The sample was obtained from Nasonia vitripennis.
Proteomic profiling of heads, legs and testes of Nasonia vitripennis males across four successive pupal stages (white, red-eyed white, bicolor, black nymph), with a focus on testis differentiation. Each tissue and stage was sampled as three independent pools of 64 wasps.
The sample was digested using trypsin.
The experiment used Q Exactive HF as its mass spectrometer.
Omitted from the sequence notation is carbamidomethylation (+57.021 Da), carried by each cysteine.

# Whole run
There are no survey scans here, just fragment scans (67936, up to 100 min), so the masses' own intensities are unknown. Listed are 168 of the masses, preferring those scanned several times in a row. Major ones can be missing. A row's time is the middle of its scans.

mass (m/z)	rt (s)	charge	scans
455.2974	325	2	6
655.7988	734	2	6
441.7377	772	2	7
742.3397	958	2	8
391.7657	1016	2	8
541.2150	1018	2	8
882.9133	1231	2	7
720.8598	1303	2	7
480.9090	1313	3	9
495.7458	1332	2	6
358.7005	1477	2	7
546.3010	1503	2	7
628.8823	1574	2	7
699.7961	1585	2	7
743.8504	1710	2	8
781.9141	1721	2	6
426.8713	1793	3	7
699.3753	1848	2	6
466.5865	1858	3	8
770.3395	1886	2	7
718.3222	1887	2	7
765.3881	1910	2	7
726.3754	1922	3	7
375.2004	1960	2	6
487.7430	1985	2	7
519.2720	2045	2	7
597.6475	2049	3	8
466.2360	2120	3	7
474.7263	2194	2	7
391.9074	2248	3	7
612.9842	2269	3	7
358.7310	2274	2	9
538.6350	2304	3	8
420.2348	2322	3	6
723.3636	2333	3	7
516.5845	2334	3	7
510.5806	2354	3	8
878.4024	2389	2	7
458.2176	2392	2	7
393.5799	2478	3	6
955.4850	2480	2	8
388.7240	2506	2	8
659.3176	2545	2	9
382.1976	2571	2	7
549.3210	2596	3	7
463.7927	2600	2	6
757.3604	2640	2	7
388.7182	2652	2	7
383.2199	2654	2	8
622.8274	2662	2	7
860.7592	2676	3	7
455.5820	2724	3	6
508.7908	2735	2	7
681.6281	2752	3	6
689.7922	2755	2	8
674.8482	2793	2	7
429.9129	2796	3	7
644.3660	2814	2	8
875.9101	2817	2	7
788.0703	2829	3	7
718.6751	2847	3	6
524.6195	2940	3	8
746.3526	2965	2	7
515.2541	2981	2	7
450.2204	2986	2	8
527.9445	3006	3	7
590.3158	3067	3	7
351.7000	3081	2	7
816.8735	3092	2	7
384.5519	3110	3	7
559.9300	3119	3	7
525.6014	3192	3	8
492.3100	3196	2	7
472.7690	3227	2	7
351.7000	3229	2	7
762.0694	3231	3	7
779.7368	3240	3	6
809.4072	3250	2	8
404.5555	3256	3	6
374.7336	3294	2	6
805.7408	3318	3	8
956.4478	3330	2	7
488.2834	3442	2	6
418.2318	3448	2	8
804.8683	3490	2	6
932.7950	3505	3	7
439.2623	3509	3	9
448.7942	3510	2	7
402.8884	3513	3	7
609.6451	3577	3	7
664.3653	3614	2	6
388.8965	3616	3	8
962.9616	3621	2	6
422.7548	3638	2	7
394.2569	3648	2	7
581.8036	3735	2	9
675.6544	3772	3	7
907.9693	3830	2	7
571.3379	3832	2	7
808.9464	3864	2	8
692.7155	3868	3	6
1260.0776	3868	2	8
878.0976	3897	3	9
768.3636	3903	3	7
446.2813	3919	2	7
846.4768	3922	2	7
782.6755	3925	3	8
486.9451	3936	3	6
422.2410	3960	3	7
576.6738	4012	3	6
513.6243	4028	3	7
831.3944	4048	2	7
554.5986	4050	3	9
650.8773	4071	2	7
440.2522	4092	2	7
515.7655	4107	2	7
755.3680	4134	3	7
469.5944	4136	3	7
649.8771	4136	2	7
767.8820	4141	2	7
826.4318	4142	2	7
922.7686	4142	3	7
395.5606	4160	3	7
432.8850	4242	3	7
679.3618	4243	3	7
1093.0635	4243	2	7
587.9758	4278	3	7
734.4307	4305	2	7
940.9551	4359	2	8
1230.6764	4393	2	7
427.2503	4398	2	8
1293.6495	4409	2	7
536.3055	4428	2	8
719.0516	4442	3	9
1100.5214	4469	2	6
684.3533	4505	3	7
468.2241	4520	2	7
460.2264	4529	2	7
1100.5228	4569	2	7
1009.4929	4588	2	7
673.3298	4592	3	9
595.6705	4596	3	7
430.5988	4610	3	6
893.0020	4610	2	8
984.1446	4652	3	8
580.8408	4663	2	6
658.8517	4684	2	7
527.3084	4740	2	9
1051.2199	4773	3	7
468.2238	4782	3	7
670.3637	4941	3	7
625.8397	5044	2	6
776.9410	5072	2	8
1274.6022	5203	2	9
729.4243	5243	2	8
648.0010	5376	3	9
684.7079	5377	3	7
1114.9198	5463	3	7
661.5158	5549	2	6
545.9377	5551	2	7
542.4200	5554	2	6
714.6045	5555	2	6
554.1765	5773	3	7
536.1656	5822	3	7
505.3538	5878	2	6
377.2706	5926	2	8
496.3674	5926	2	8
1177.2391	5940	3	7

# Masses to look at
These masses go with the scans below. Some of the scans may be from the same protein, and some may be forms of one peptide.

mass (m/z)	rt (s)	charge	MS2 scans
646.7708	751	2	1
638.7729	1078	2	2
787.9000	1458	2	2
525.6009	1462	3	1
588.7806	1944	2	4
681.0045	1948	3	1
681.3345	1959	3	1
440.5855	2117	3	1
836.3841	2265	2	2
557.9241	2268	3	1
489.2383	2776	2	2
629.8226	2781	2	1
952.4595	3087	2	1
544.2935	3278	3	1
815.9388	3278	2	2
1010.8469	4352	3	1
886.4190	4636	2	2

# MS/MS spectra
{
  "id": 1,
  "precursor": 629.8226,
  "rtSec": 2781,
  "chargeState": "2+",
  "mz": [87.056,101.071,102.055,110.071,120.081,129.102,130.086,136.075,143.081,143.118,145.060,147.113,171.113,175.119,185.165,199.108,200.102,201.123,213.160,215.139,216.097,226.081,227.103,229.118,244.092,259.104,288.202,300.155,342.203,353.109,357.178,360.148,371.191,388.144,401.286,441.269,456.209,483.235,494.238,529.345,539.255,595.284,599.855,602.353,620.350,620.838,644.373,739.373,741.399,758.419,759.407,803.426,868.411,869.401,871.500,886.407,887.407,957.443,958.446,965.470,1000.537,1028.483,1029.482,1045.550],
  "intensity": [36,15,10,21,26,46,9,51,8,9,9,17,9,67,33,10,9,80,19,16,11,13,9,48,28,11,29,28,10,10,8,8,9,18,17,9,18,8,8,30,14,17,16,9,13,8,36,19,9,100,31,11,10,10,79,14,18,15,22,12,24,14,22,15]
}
Peak labels: {"y1 +R": 175.12, "y2 +L": 288.20, "y3 +L": 401.29, "y4 +Q": 529.35, "y5 +D": 644.37, "y6 +N": 758.42, "y7 +L": 871.50, "y8 +E": 1000.54, "b2 +GS": 145.06, "b3 +N": 259.10, "b4 +E": 388.14, "a4": 360.15, "int. NEL": 357.18, "imm(N)": 87.06, "imm(Q)": 101.07, "imm(E)": 102.06}
Assignment: GSNELNDQLLR
Match confidence: 0.99
Other possibilities: none found
From: Aromatic-L-amino-acid decarboxylase (100119990, A0A7M7G4B6)
Probably co-isolated: DIAAQYTTMSR (2+), giving b2 229.12, b3 300.16, b4 371.19, y4 494.24, y5 595.28, y7 886.41, y8 957.44, y9 1028.48

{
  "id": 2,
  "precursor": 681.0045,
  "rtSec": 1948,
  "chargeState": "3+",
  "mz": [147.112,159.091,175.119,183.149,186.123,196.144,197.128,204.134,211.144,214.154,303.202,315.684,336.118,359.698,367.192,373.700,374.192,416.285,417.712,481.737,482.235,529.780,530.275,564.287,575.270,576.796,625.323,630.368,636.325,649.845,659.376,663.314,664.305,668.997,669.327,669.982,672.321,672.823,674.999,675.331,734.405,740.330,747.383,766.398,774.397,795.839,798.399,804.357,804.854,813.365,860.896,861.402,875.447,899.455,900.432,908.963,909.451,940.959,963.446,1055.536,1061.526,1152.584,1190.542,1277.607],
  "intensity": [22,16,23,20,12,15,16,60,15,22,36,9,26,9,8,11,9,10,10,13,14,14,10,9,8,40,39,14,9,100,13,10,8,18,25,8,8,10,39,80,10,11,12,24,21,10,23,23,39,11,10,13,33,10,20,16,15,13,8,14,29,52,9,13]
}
Peak labels: {"y1 +K": 147.11, "y2 +G": 204.13, "y3 +V": 303.20, "y4 +I": 416.29, "y6 +NE": 659.38, "y7 +D": 774.40, "y8 +T": 875.45, "y9 +W": 1061.53, "y11 +SE": 1277.61, "y15^2": 900.43, "b13^2": 813.37, "y2-H2O": 186.12, "b6-NH3": 747.38, "b6-H2O^2": 373.70, "b6-NH3^2": 374.19, "b7-NH3^2": 417.71, "b8-NH3": 963.45, "b8-H2O^2": 481.74, "b8-NH3^2": 482.24, "b9-NH3^2": 575.27, "b12-NH3^2": 740.33, "b13-H2O^2": 804.36, "b13-NH3^2": 804.85, "b14-H2O^2": 860.90, "b14-NH3^2": 861.40, "a2": 214.15, "prec-H2O^3": 675.00, "prec-NH3^3": 675.33, "imm(W)": 159.09}
Assignment: QIKEQHSEWTDNEIVGK
Match confidence: 0.99
Other possibilities: none found
From: Aromatic-L-amino-acid decarboxylase (100119990, A0A7M7G4B6)

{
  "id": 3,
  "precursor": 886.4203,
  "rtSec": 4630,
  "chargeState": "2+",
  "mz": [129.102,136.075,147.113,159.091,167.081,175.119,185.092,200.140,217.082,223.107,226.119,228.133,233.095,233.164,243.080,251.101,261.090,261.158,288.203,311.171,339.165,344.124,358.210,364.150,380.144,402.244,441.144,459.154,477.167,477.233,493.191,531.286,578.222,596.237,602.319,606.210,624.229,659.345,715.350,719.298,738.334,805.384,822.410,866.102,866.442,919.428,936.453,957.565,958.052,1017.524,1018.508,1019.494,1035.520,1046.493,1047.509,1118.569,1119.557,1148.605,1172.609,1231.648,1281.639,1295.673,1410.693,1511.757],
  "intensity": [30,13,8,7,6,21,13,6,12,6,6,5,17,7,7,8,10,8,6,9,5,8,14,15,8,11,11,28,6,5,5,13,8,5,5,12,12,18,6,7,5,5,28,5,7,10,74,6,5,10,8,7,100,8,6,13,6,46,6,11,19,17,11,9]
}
Peak labels: {"y1 +R": 175.12, "y2 +I": 288.20, "y3 +N": 402.24, "y4 +E": 531.29, "y5 +Q": 659.35, "y6 +Y": 822.41, "y7 +N": 936.45, "y8 +V": 1035.52, "y9 +I": 1148.61, "y10 +F": 1295.67, "y11 +D": 1410.69, "y12 +T": 1511.76, "b2 +EM": 261.09, "b4 +TD": 477.17, "b5 +F": 624.23, "y6-NH3": 805.38, "y7-NH3": 919.43, "b2-H2O": 243.08, "b3-H2O": 344.12, "b4-H2O": 459.15, "a2": 233.10, "a5": 596.24, "int. NI-CO": 200.14, "int. TD": 217.08, "int. NI": 228.13, "int. FI-CO": 233.16, "int. FI": 261.16, "int. TDF": 364.15, "int. TDFI": 477.23, "imm(Y)": 136.08}
Assignment: EMTDFIVNYQENIR
Match confidence: 0.99
Other possibilities: none found
From: Aromatic-L-amino-acid decarboxylase (100119990, A0A7M7G4B6)

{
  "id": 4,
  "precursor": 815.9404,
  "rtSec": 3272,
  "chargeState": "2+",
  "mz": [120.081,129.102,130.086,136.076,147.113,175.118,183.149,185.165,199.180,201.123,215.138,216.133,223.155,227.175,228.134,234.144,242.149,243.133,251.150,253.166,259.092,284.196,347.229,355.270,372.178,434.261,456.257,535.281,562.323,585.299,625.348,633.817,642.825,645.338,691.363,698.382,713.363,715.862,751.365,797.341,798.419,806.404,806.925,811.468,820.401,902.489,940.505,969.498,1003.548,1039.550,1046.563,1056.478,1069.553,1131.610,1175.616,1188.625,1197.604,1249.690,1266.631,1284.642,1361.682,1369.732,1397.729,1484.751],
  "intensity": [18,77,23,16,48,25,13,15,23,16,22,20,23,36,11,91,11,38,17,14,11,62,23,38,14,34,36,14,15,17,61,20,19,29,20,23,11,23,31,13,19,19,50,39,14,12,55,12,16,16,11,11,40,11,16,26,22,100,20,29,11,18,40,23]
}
Peak labels: {"y1 +K": 147.11, "y2 +S": 234.14, "y3 +L": 347.23, "y4 +S": 434.26, "y5 +Q": 562.32, "y6 +E": 691.36, "y7 +E": 820.40, "y10 +ELL": 1175.62, "y12 +AD": 1361.68, "b4": 456.26, "b5 +E": 585.30, "b6 +L": 698.38, "b7 +L": 811.47, "b8 +E": 940.51, "b9 +E": 1069.55, "b9^2": 535.28, "b10 +Q": 1197.60, "b11 +S": 1284.64, "b11^2": 642.83, "b12 +L": 1397.73, "b13 +S": 1484.75, "y1-H2O": 129.10, "y1-NH3": 130.09, "y2-H2O": 216.13, "b2-NH3": 253.17, "b11-H2O": 1266.63, "b11-H2O^2": 633.82, "a12": 1369.73, "prec-H2O^2": 806.93, "int. LL-CO": 199.18, "int. SL": 201.12, "int. EL-CO": 215.14, "int. LL": 227.18, "int. EL": 243.13, "int. EE": 259.09, "int. LEE": 372.18}
Assignment: LRADELLEEQSLSK
Match confidence: 0.90
Other possibilities: none found
From: Aromatic-L-amino-acid decarboxylase (100119990, A0A7M7G4B6)

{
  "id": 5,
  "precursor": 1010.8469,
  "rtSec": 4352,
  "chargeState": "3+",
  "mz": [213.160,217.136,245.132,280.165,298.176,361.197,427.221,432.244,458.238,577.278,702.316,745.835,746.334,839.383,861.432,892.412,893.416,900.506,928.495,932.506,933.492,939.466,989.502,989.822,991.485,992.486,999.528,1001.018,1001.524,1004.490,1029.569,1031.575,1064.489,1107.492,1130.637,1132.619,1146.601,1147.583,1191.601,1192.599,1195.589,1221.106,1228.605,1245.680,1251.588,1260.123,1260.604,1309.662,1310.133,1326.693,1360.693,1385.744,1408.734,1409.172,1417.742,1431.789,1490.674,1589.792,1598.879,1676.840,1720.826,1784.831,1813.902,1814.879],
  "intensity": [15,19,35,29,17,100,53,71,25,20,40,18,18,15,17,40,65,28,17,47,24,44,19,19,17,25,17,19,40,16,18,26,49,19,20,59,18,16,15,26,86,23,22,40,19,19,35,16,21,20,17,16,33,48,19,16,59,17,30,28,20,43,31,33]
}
Peak labels: {"y2 +WR": 361.20, "y5 +PED": 702.32, "y6 +H": 839.38, "y8 +PQ": 1064.49, "y12": 1490.67, "y12^2": 745.84, "y15 +PLL": 1813.90, "y20^2": 1195.59, "y21^2 +E": 1260.12, "y22^2 +V": 1309.66, "y24^3 +PT": 939.47, "b2 +VL": 213.16, "y21-NH3^2": 1251.59, "b13-NH3": 1408.73, "prec-NH3^3": 1004.49, "int. PTV-H2O": 280.17, "int. PTV": 298.18, "int. PTVE": 427.22, "y12^2 M+1": 746.33}
Assignment: VLPTVEPGYMKPLLPEEAPQHPEDWR isolated at M+2
Match confidence: 0.90
Other possibilities: none found
From: Aromatic-L-amino-acid decarboxylase (100119990, A0A7M7G4B6)

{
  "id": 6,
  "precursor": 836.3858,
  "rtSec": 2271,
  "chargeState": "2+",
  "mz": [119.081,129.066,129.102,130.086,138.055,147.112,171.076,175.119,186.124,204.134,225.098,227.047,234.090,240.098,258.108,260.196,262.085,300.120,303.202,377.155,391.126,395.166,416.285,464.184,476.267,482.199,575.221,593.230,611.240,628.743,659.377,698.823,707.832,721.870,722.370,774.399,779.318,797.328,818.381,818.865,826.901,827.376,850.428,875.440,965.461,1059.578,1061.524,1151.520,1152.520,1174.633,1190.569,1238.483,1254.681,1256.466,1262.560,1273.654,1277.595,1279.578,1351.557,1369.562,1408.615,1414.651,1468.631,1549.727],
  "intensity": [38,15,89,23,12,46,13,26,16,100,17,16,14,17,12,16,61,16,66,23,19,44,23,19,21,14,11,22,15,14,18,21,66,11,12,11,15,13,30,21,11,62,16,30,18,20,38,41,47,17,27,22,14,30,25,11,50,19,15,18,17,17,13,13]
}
Relative to scan 2, the neutral mass is about 369.23 Da lighter. Recurring here: that scan's y2, y3, y4, y6, y7, y8, y9 and y11. Moved by the same mass, divided by the ion's charge: scan 2's b13^2 to 628.74 (b10^2 here).
Peak labels: {"y1 +K": 147.11, "y2 +G": 204.13, "y3 +V": 303.20, "y4 +I": 416.29, "y6 +NE": 659.38, "y7 +D": 774.40, "y8 +T": 875.44, "y9 +W": 1061.52, "y10 +E": 1190.57, "y11 +S": 1277.60, "y12 +H": 1414.65, "y12^2": 707.83, "b2 +EQ": 258.11, "b3 +H": 395.17, "b4 +S": 482.20, "b5 +E": 611.24, "b10^2": 628.74, "b11 +I": 1369.56, "b12 +V": 1468.63, "y1-H2O": 129.10, "y1-NH3": 130.09, "y2-H2O": 186.12, "y12-H2O^2": 698.82, "b2-H2O": 240.10, "b3-H2O": 377.16, "b4-H2O": 464.18, "b5-H2O": 593.23, "b11-H2O": 1351.56, "prec-H2O^2": 827.38, "int. HS": 225.10}
Assignment: EQHSEWTDNEIVGK
Match confidence: 0.99
Other possibilities: none found
From: Aromatic-L-amino-acid decarboxylase (100119990, A0A7M7G4B6)
Probably co-isolated: TCEQGEDTCLSEIK (2+), giving y2 260.20, b2 262.09, b3 391.13, y4 476.27, y7 850.43, y8 965.46, y10 1151.52, y11 1279.58, y12 1408.62

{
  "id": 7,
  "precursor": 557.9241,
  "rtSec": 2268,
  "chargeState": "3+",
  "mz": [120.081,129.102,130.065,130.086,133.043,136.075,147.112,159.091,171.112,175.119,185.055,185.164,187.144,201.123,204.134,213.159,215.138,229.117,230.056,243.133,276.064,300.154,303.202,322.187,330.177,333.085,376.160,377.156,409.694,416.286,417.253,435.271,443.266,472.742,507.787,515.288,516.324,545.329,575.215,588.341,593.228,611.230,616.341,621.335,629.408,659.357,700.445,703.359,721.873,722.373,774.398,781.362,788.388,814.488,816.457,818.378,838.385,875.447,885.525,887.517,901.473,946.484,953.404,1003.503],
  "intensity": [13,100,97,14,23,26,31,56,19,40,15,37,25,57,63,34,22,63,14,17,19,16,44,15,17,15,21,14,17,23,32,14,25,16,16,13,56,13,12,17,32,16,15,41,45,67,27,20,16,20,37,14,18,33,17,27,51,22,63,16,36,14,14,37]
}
Same neutral mass as scan 6, at another charge and at about the same time. Recurring here: scan 6's y1, y2, y3, y4, y7 and y8.
Peak labels: {"y1 +K": 147.11, "y2 +G": 204.13, "y3 +V": 303.20, "y4 +I": 416.29, "y5 +E": 545.33, "y7 +DN": 774.40, "y8 +T": 875.45, "y1-H2O": 129.10, "y1-NH3": 130.09, "b3-H2O": 377.16, "b5-H2O": 593.23, "imm(W)": 159.09}
Assignment: EQHSEWTDNEIVGK
Match confidence: 0.99
Other possibilities: none found
From: Aromatic-L-amino-acid decarboxylase (100119990, A0A7M7G4B6)
Probably co-isolated: CDGCGEIFR (2+), giving y1 175.12, b2 276.06, y2 322.19, b3 333.09, y3 435.27, y5 621.34, y6 781.36, y7 838.39

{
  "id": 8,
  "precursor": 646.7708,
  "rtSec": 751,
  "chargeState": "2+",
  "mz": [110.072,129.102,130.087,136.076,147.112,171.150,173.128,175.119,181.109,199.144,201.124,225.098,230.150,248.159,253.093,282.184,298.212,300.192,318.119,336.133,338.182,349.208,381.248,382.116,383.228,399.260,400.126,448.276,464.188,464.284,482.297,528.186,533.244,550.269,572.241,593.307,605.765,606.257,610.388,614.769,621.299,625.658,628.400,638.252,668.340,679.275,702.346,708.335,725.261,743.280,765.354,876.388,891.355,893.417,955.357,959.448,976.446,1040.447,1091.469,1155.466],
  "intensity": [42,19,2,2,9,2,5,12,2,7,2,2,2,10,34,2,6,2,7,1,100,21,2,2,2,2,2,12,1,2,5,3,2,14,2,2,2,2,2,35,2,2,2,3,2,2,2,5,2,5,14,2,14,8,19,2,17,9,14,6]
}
Peak labels: {"y1 +R": 175.12, "y2 +Y": 338.18, "y4 +PD": 550.27, "y5 +A": 621.30, "y6 +S": 708.34, "y7 +G": 765.35, "y8 +Q": 893.42, "y9 +M(+15.99)": 1040.45, "y10 +D": 1155.47, "b2 +HD": 253.09, "b3 +M(+15.99)": 400.13, "b4 +Q": 528.19, "b7 +GSA": 743.28, "b9 +PD": 955.36, "y8-NH3": 876.39, "y9-CH4SO": 976.45, "y10-CH4SO": 1091.47, "b3-CH4SO": 336.13, "b3-H2O": 382.12, "b4-CH4SO": 464.19, "b7-CH4SO": 679.28, "b7-H2O": 725.26, "b9-CH4SO": 891.36, "a2": 225.10, "prec-CH4SO^2": 614.77, "prec-NH3^2": 638.25, "imm(H)": 110.07, "imm(Y)": 136.08}
Assignment: HDM(+15.99)QGSAPDYR
Match confidence: 0.99
Other possibilities: none found
From: Aromatic-L-amino-acid decarboxylase (100119990, A0A7M7G4B6)

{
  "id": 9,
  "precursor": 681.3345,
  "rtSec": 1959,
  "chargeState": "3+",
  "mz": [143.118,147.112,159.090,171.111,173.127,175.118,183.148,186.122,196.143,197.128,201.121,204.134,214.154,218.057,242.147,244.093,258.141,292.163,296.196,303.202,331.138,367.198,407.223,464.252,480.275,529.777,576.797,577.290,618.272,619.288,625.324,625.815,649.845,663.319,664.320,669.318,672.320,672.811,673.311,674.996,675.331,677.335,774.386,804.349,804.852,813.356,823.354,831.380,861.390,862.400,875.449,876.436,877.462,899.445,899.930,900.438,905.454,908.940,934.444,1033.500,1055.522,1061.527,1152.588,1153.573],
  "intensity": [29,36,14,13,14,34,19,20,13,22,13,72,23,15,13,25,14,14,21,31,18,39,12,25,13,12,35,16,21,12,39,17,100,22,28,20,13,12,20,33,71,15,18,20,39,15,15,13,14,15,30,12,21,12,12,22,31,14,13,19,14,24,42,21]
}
Peak labels: {"y1 +K": 147.11, "y2 +G": 204.13, "y3 +V": 303.20, "y7": 774.39, "y8 +T": 875.45, "y9 +W": 1061.53, "y15^2": 900.44, "b2 +QI": 242.15, "b13^2": 813.36, "y2-H2O": 186.12, "b13-H2O^2": 804.35, "b13-NH3^2": 804.85, "b14-NH3^2": 861.39, "a2": 214.15, "prec-H2O^3": 675.00, "prec-NH3^3": 675.33, "imm(W)": 159.09}
Assignment: QIKEQHSEWTDNEIVGK isolated at M+1
Match confidence: 0.95
Other possibilities: none found
From: Aromatic-L-amino-acid decarboxylase (100119990, A0A7M7G4B6)

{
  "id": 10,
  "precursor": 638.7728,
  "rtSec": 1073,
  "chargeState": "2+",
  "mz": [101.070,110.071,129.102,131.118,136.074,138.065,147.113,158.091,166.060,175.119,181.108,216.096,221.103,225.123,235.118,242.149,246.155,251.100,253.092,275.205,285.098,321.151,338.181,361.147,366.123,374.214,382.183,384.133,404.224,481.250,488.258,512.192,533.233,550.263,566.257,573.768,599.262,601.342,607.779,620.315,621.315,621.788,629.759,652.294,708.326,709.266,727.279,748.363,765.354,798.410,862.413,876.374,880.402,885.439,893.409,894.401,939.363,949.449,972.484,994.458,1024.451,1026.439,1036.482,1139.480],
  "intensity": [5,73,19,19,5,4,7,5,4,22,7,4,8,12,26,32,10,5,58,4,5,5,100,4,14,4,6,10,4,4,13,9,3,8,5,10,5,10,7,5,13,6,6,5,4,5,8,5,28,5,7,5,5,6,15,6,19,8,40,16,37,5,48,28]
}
Relative to scan 8, the neutral mass is about 16.00 Da lighter. Shared peaks include scan 8's b2, y1, y2, y4, y6, y7 and y8. Moved by the same mass: scan 8's b3 to 384.13, b4 to 512.19, b7 to 727.28, b9 to 939.36, y9 to 1024.45.
Peak labels: {"y1 +R": 175.12, "y2 +Y": 338.18, "y4 +PD": 550.26, "y6 +SA": 708.33, "y7 +G": 765.35, "y8 +Q": 893.41, "y9 +M": 1024.45, "y10 +D": 1139.48, "b2 +HD": 253.09, "b3 +M": 384.13, "b4 +Q": 512.19, "b7 +GSA": 727.28, "b9 +PD": 939.36, "y1-NH3": 158.09, "y4-NH3": 533.23, "b3-H2O": 366.12, "b7-H2O": 709.27, "int. GSA": 216.10, "imm(Q)": 101.07, "imm(H)": 110.07, "imm(Y)": 136.07}
Assignment: HDMQGSAPDYR
Match confidence: 0.99
Other possibilities: none found
From: Aromatic-L-amino-acid decarboxylase (100119990, A0A7M7G4B6)
Probably co-isolated: IQSSNM(+15.99)LNQAR (2+), giving b2 242.15, y2 246.16, y3 374.21, y4 488.26, y5 601.34, y7 862.41, y8 949.45, y9 1036.48

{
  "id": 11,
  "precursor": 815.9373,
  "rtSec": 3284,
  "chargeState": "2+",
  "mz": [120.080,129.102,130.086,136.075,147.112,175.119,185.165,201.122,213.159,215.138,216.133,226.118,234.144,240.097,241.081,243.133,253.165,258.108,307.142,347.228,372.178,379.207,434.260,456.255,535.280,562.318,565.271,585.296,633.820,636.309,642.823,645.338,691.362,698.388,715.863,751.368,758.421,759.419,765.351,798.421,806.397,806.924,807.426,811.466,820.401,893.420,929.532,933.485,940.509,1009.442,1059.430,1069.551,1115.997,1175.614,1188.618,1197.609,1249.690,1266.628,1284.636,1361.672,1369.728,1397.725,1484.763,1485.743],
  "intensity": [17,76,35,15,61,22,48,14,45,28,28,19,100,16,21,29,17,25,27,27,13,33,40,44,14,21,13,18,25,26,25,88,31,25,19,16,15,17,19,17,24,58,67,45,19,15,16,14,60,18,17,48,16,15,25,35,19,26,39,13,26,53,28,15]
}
Same precursor as scan 4 and at about the same time. Recurring here: scan 4's y2, y3, y4, y5, y6, y7, y10 and y12.
Peak labels: {"y1 +K": 147.11, "y2 +S": 234.14, "y3 +L": 347.23, "y4 +S": 434.26, "y5 +Q": 562.32, "y6 +E": 691.36, "y7 +E": 820.40, "y8 +L": 933.49, "y10 +EL": 1175.61, "y12 +AD": 1361.67, "b4": 456.26, "b5 +E": 585.30, "b6 +L": 698.39, "b7 +L": 811.47, "b8 +E": 940.51, "b9 +E": 1069.55, "b9^2": 535.28, "b10 +Q": 1197.61, "b11 +S": 1284.64, "b11^2": 642.82, "b12 +L": 1397.73, "b13 +S": 1484.76, "y1-H2O": 129.10, "y1-NH3": 130.09, "y2-H2O": 216.13, "b2-NH3": 253.17, "b11-H2O": 1266.63, "b11-H2O^2": 633.82, "a12": 1369.73, "prec-H2O^2": 806.92, "prec-NH3^2": 807.43, "int. SL": 201.12, "int. EL-CO": 215.14, "int. EQ-H2O": 240.10, "int. EL": 243.13, "int. EQ": 258.11, "int. LEE": 372.18}
Assignment: LRADELLEEQSLSK
Match confidence: 0.99
Other possibilities: none found
From: Aromatic-L-amino-acid decarboxylase (100119990, A0A7M7G4B6)

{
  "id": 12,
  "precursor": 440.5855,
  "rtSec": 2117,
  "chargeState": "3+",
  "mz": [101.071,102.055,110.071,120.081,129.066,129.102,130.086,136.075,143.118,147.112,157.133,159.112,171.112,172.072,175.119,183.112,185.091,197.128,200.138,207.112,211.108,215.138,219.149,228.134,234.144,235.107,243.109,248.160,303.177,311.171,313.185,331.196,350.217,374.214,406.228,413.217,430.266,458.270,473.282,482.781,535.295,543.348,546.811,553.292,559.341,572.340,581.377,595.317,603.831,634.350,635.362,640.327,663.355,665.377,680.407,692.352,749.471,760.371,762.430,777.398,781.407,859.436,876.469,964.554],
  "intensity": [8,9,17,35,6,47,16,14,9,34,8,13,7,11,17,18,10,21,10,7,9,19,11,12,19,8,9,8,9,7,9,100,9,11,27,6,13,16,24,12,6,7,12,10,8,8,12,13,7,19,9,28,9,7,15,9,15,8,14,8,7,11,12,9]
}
Peak labels: {"y1 +K": 147.11, "y2 +S": 234.14, "y3 +P": 331.20, "y4 +V": 430.27, "y5 +L": 543.35, "y6 +H": 680.41, "y9 +GNI": 964.55, "y9^2": 482.78, "y11^2 +GA": 546.81, "y12^2 +N": 603.83, "b2 +IN": 228.13, "b5 +GAG": 413.22, "b8 +NIH": 777.40, "y1-H2O": 129.10, "y1-NH3": 130.09, "y3-H2O": 313.19, "y12-NH3^2": 595.32, "b2-NH3": 211.11, "b8-NH3": 760.37, "b11-NH3^2": 535.30, "a2": 200.14, "int. NGA": 243.11, "int. HLV": 350.22, "imm(H)": 110.07}
Assignment: INGAGNIHLVPSK
Match confidence: 0.99
Other possibilities: none found
From: Aromatic-L-amino-acid decarboxylase (100119990, A0A7M7G4B6)

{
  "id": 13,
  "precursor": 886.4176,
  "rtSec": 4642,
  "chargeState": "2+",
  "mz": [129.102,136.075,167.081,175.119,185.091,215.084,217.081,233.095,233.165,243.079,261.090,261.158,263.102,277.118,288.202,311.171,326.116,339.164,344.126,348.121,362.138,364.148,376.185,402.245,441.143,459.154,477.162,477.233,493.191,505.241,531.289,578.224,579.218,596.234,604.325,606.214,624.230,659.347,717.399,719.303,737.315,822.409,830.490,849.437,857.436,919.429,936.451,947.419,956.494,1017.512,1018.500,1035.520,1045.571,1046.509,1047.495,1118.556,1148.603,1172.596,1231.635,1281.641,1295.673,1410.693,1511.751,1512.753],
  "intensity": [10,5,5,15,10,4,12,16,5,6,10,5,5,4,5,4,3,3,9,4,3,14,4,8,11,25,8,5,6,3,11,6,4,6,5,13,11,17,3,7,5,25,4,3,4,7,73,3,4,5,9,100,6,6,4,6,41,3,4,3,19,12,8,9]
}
The same precursor as scan 3 and at about the same time. The peaks in common include scan 3's y5, y6, y7, y8, y9, y10, y11 and y12.
Peak labels: {"y1 +R": 175.12, "y2 +I": 288.20, "y3 +N": 402.25, "y4 +E": 531.29, "y5 +Q": 659.35, "y6 +Y": 822.41, "y7 +N": 936.45, "y8 +V": 1035.52, "y9 +I": 1148.60, "y10 +F": 1295.67, "y11 +D": 1410.69, "y12 +T": 1511.75, "b2 +EM": 261.09, "b3 +T": 362.14, "b4 +D": 477.16, "b5 +F": 624.23, "b6 +I": 737.32, "y7-NH3": 919.43, "y8-H2O": 1017.51, "y8-NH3": 1018.50, "b2-H2O": 243.08, "b3-H2O": 344.13, "b4-H2O": 459.15, "b6-H2O": 719.30, "a2": 233.10, "a5": 596.23, "int. TD": 217.08, "int. FI-CO": 233.17, "int. FI": 261.16, "int. DF": 263.10, "int. MTD": 348.12, "int. TDF": 364.15, "int. DFI": 376.19, "int. TDFI": 477.23, "int. VNYQ": 505.24, "imm(Y)": 136.08, "y12 M+1": 1512.75}
Assignment: EMTDFIVNYQENIR
Match confidence: 0.99
Other possibilities: none found
From: Aromatic-L-amino-acid decarboxylase (100119990, A0A7M7G4B6)

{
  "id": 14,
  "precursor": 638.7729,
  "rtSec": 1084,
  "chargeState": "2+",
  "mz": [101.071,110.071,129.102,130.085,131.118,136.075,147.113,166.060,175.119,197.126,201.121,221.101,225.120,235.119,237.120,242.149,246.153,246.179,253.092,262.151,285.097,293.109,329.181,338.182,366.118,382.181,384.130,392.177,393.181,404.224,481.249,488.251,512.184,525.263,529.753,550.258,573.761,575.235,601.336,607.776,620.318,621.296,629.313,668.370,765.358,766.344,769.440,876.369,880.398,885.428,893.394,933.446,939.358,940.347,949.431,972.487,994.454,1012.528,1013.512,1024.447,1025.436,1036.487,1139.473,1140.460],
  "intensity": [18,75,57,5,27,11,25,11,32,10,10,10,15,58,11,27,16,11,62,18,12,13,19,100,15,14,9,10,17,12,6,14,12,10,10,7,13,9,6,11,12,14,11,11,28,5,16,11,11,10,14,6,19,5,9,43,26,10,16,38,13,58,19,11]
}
The same precursor as scan 10 and at about the same time. Recurring here: scan 10's b9, y1, y2, y4, y7, y8, y9 and y10.
Peak labels: {"y1 +R": 175.12, "y2 +Y": 338.18, "y4 +PD": 550.26, "y5 +A": 621.30, "y7 +GS": 765.36, "y8 +Q": 893.39, "y9 +M": 1024.45, "y10 +D": 1139.47, "b2 +HD": 253.09, "b3 +M": 384.13, "b4 +Q": 512.18, "b9": 939.36, "y8-NH3": 876.37, "b3-H2O": 366.12, "imm(Q)": 101.07, "imm(H)": 110.07, "imm(Y)": 136.08}
Assignment: HDMQGSAPDYR
Match confidence: 0.99
Other possibilities: none found
From: Aromatic-L-amino-acid decarboxylase (100119990, A0A7M7G4B6)

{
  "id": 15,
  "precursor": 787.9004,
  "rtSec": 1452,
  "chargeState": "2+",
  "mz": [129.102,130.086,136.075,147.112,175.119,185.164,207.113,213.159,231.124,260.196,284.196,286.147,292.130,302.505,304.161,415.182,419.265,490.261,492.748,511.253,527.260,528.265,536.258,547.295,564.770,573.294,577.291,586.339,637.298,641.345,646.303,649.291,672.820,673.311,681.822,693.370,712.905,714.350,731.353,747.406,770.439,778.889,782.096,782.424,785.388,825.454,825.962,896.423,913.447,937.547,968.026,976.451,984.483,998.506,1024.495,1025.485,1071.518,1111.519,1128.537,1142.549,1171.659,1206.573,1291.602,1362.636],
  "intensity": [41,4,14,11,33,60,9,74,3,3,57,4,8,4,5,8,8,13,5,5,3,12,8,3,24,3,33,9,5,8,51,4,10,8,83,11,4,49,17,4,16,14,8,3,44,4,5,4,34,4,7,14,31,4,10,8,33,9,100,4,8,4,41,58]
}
Peak labels: {"y1 +R": 175.12, "y2 +E": 304.16, "y4 +SV": 490.26, "y5 +S": 577.29, "y6 +H": 714.35, "y7 +A": 785.39, "y8 +Q": 913.45, "y9 +A": 984.48, "y9^2": 492.75, "y10 +S": 1071.52, "y10^2": 536.26, "y11 +G": 1128.54, "y11^2": 564.77, "y12 +Y": 1291.60, "y12^2": 646.30, "y13 +A": 1362.64, "y13^2": 681.82, "y14^2 +V": 731.35, "b2 +LV": 213.16, "b3 +A": 284.20, "b10": 998.51, "y2-H2O": 286.15, "y8-NH3": 896.42, "y10-H2O^2": 527.26, "y11-NH3": 1111.52, "y12-H2O^2": 637.30, "y13-H2O^2": 672.82, "y13-NH3^2": 673.31, "a2": 185.16, "prec-H2O^2": 778.89, "int. AYG": 292.13, "imm(Y)": 136.08}
Assignment: LVAYGSAQAHSSVER
Match confidence: 0.99
Other possibilities: none found
From: Aromatic-L-amino-acid decarboxylase (100119990, A0A7M7G4B6)

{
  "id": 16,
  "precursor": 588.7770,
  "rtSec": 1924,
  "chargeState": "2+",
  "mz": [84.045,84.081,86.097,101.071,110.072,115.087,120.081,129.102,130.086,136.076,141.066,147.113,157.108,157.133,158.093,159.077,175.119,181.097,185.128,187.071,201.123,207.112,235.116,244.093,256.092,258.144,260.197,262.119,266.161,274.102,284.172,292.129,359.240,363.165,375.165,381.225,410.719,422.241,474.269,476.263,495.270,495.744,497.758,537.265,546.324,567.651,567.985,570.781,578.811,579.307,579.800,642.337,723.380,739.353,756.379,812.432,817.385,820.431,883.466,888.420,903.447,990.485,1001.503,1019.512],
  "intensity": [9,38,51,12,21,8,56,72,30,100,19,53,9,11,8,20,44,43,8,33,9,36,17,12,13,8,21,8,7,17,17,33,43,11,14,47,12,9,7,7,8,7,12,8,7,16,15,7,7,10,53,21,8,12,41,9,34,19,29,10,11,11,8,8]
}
Peak labels: {"y1 +K": 147.11, "y2 +H": 284.17, "y3 +P": 381.23, "y4 +N": 495.27, "y5 +F": 642.34, "y6 +N": 756.38, "y7 +F": 903.45, "y8 +S": 990.49, "y8^2": 495.74, "b2 +AD": 187.07, "b3 +S": 274.10, "y1-H2O": 129.10, "y1-NH3": 130.09, "y2-H2O": 266.16, "y6-NH3": 739.35, "b3-H2O": 256.09, "a2": 159.08, "imm(K-NH3)": 84.08, "imm(H)": 110.07, "imm(F)": 120.08}
Assignment: ADSFNFNPHK
Match confidence: 0.99
Other possibilities: none found
From: Aromatic-L-amino-acid decarboxylase (100119990, A0A7M7G4B6)
Probably co-isolated: RGVYPEDALR (2+), giving y1 175.12, y3 359.24, y4 474.27, b4 476.26, b7 817.39, b8 888.42, b9 1001.50, y9 1019.51

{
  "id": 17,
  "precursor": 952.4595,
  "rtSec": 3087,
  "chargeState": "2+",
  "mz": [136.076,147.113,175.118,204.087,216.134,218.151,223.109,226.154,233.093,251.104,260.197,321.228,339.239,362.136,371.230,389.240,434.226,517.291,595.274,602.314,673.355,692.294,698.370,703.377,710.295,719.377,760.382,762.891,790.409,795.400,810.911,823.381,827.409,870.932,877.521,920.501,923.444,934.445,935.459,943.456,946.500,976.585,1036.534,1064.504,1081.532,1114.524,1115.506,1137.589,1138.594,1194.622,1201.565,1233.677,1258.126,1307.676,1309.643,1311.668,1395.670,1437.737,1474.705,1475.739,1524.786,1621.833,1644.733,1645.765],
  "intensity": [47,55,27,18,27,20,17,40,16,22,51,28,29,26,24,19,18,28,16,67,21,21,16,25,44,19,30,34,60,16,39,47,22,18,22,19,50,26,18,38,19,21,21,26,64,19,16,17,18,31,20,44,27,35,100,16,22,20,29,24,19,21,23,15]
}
Peak labels: {"y1 +K": 147.11, "y2 +I": 260.20, "y3 +E": 389.24, "y4 +Q": 517.29, "y5 +W": 703.38, "y6 +S": 790.41, "y8 +QY": 1081.53, "y9 +I": 1194.62, "y10 +D": 1309.64, "y11 +K": 1437.74, "y11^2": 719.38, "y12 +S": 1524.79, "y12^2": 762.89, "y13^2 +E": 827.41, "y14^2 +S": 870.93, "b2 +YS": 251.10, "b5 +ESK": 595.27, "b6 +D": 710.30, "b7 +I": 823.38, "b9 +QY": 1114.52, "b13": 1644.73, "y3-H2O": 371.23, "y7-H2O": 935.46, "y8-NH3": 1064.50, "b2-H2O": 233.09, "b3-H2O": 362.14, "b6-H2O": 692.29, "a2": 223.11, "prec-H2O^2": 943.46, "int. SK": 216.13, "imm(Y)": 136.08}
Assignment: YSESKDIQYSWQEIK
Match confidence: 0.99
Other possibilities: none found
From: Aromatic-L-amino-acid decarboxylase (100119990, A0A7M7G4B6)
Probably co-isolated: KPLPDNVIVQEPKEETLYSAPASEAK (3+), giving y2 218.15, b2 226.15, b3 339.24, y4 434.23, y6 602.31, y7 673.36, y8 760.38, b8 877.52, y9 923.44, b9 976.59, y10 1036.53, b11 1233.68, y13 1395.67

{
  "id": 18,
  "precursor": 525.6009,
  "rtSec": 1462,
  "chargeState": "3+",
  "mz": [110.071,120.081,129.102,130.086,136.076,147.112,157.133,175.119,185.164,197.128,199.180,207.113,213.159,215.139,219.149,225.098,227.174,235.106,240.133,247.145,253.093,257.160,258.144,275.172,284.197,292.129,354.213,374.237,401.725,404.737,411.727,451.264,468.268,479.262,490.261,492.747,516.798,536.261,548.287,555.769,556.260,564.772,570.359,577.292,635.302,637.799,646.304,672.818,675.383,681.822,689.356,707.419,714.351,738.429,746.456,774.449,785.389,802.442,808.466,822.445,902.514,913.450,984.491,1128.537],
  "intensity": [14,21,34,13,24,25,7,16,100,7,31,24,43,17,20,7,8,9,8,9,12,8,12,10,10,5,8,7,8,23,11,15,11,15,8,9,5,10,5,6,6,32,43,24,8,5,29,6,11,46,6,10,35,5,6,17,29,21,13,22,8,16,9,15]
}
Same neutral mass as scan 15, in a different charge state and at about the same time. Shared peaks include that scan's y8, y9, y9^2, y10^2, y11, y11^2, y12^2 and y13^2.
Peak labels: {"y1 +R": 175.12, "y4 +SVE": 490.26, "y5 +S": 577.29, "y6 +H": 714.35, "y7 +A": 785.39, "y8 +Q": 913.45, "y9 +A": 984.49, "y9^2": 492.75, "y10^2 +S": 536.26, "y11 +G": 1128.54, "y11^2": 564.77, "y12^2 +Y": 646.30, "y13^2 +A": 681.82, "b2 +LV": 213.16, "b3 +A": 284.20, "y11-H2O^2": 555.77, "y11-NH3^2": 556.26, "y13-H2O^2": 672.82, "a2": 185.16, "int. AY-CO": 207.11, "int. HS": 225.10, "int. AY": 235.11, "int. AYG": 292.13, "imm(H)": 110.07, "imm(Y)": 136.08}
Assignment: LVAYGSAQAHSSVER
Match confidence: 0.99
Other possibilities: none found
From: Aromatic-L-amino-acid decarboxylase (100119990, A0A7M7G4B6)
Probably co-isolated: LLDHPVVQK (2+), giving y1 147.11, b2 227.17, y2 275.17, y3 374.24, b4 479.26, y5 570.36, b6 675.38, y6 707.42, b7 774.45, y7 822.45, b8 902.51

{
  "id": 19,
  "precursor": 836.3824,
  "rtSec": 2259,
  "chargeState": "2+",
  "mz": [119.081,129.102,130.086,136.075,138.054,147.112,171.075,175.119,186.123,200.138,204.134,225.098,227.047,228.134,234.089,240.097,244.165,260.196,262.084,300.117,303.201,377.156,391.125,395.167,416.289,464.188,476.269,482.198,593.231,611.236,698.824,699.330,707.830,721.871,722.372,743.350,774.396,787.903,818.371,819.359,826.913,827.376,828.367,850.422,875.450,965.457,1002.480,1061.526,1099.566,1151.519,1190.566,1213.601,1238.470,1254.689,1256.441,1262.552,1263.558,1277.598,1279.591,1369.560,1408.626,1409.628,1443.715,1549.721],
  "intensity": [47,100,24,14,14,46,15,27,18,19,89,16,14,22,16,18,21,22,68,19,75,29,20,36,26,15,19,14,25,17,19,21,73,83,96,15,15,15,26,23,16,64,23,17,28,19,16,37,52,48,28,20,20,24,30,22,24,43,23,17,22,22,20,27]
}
Same neutral mass as scan 7, in a different charge state and at about the same time. Recurring here: that scan's y1, y2, y3, y4, y7 and y8.
Peak labels: {"y1 +K": 147.11, "y2 +G": 204.13, "y3 +V": 303.20, "y4 +I": 416.29, "y7 +DNE": 774.40, "y8 +T": 875.45, "y9 +W": 1061.53, "y10 +E": 1190.57, "y11 +S": 1277.60, "y12^2 +H": 707.83, "b3 +EQH": 395.17, "b4 +S": 482.20, "b5 +E": 611.24, "b11": 1369.56, "y1-H2O": 129.10, "y1-NH3": 130.09, "y2-H2O": 186.12, "y12-H2O^2": 698.82, "b2-H2O": 240.10, "b3-H2O": 377.16, "b4-H2O": 464.19, "b5-H2O": 593.23, "b10-H2O": 1238.47, "prec-H2O^2": 827.38, "y12-H2O^2 M+1": 699.33}
Assignment: EQHSEWTDNEIVGK
Match confidence: 0.99
Other possibilities: none found
From: Aromatic-L-amino-acid decarboxylase (100119990, A0A7M7G4B6)
Probably co-isolated: TCEQGEDTCLSEIK (2+), giving y2 260.20, b2 262.08, b3 391.13, y4 476.27, y8 965.46, y10 1151.52, y12 1408.63

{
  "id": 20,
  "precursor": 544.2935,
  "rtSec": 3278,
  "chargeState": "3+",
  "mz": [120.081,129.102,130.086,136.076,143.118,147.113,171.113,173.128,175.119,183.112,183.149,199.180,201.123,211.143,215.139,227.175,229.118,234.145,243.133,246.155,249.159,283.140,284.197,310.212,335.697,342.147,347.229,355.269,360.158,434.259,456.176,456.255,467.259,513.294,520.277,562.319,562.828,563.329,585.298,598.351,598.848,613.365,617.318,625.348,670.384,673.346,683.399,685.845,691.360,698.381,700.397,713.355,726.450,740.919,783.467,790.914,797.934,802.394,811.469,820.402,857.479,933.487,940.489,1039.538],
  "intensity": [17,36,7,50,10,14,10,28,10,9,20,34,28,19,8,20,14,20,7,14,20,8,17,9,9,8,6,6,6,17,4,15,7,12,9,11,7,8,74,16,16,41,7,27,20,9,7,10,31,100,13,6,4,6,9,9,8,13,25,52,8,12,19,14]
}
Same neutral mass as scan 11, in a different charge state and at about the same time. The peaks in common include that scan's y1, y2, y3, y4, y5, y6, y7 and y8.
Peak labels: {"y1 +K": 147.11, "y2 +S": 234.15, "y3 +L": 347.23, "y4 +S": 434.26, "y5 +Q": 562.32, "y6 +E": 691.36, "y7 +E": 820.40, "y8 +L": 933.49, "b4": 456.26, "b5 +E": 585.30, "b6 +L": 698.38, "b7 +L": 811.47, "y1-H2O": 129.10, "y1-NH3": 130.09, "y6-H2O": 673.35, "y7-H2O": 802.39, "a6": 670.38, "a7": 783.47}
Assignment: LRADELLEEQSLSK
Match confidence: 0.99
Other possibilities: none found
From: Aromatic-L-amino-acid decarboxylase (100119990, A0A7M7G4B6)

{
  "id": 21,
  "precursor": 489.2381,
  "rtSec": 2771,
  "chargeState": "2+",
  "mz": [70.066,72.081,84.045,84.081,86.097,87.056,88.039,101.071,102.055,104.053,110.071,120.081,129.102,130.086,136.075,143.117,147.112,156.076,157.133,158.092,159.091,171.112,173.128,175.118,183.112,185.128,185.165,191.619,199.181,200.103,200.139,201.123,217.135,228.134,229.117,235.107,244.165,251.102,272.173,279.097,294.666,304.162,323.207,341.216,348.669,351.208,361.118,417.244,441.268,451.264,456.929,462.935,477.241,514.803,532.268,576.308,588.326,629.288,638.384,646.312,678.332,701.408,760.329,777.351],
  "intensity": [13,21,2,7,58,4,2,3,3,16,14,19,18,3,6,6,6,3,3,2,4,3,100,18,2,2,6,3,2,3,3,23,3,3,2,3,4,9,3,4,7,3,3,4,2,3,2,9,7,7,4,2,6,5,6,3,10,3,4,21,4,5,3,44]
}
Peak labels: {"y1 +R": 175.12, "y2 +E": 304.16, "y3 +L": 417.24, "y4 +D": 532.27, "y5 +N": 646.31, "y6 +M": 777.35, "b2 +SI": 201.12, "y1-NH3": 158.09, "y5-NH3": 629.29, "y6-NH3": 760.33, "b2-H2O": 183.11, "a2": 173.13, "int. DL": 229.12, "int. MND": 361.12, "imm(E-H2O)": 84.05, "imm(L/I)": 86.10, "imm(N)": 87.06, "imm(D)": 88.04, "imm(E)": 102.06, "imm(M)": 104.05}
Assignment: SIMNDLER
Match confidence: 0.99
Other possibilities: none found
From: Aromatic-L-amino-acid decarboxylase (100119990, A0A7M7G4B6)

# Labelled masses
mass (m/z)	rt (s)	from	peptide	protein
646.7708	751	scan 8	HDM(+15.99)QGSAPDYR	Aromatic-L-amino-acid decarboxylase (A0A7M7G4B6)
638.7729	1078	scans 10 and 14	HDMQGSAPDYR	Aromatic-L-amino-acid decarboxylase (A0A7M7G4B6)
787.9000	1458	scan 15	LVAYGSAQAHSSVER	Aromatic-L-amino-acid decarboxylase (A0A7M7G4B6)
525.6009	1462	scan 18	LVAYGSAQAHSSVER	Aromatic-L-amino-acid decarboxylase (A0A7M7G4B6)
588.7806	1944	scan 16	ADSFNFNPHK	Aromatic-L-amino-acid decarboxylase (A0A7M7G4B6)
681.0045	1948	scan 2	QIKEQHSEWTDNEIVGK	Aromatic-L-amino-acid decarboxylase (A0A7M7G4B6)
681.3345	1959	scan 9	QIKEQHSEWTDNEIVGK isolated at M+1	Aromatic-L-amino-acid decarboxylase (A0A7M7G4B6)
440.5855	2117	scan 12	INGAGNIHLVPSK	Aromatic-L-amino-acid decarboxylase (A0A7M7G4B6)
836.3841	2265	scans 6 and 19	EQHSEWTDNEIVGK	Aromatic-L-amino-acid decarboxylase (A0A7M7G4B6)
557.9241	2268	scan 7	EQHSEWTDNEIVGK	Aromatic-L-amino-acid decarboxylase (A0A7M7G4B6)
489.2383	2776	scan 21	SIMNDLER	Aromatic-L-amino-acid decarboxylase (A0A7M7G4B6)
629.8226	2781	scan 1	GSNELNDQLLR	Aromatic-L-amino-acid decarboxylase (A0A7M7G4B6)
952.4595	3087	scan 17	YSESKDIQYSWQEIK	Aromatic-L-amino-acid decarboxylase (A0A7M7G4B6)
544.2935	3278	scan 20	LRADELLEEQSLSK	Aromatic-L-amino-acid decarboxylase (A0A7M7G4B6)
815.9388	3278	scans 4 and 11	LRADELLEEQSLSK	Aromatic-L-amino-acid decarboxylase (A0A7M7G4B6)
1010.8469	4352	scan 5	VLPTVEPGYMKPLLPEEAPQHPEDWR isolated at M+2	Aromatic-L-amino-acid decarboxylase (A0A7M7G4B6)
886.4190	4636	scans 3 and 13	EMTDFIVNYQENIR	Aromatic-L-amino-acid decarboxylase (A0A7M7G4B6)

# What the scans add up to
- Scans 1, 2, 3, 4, 5, 6, 7, 8, 9, 10, 11, 12, 13, 14, 15, 16, 17, 18, 19, 20 and 21: 12 peptides of Aromatic-L-amino-acid decarboxylase (100119990, A0A7M7G4B6). These scans cover residues 13-26, 30-63, 167-198, 295-304, 336-346, 414-424, 426-438 and 453-481 of its 481 residues.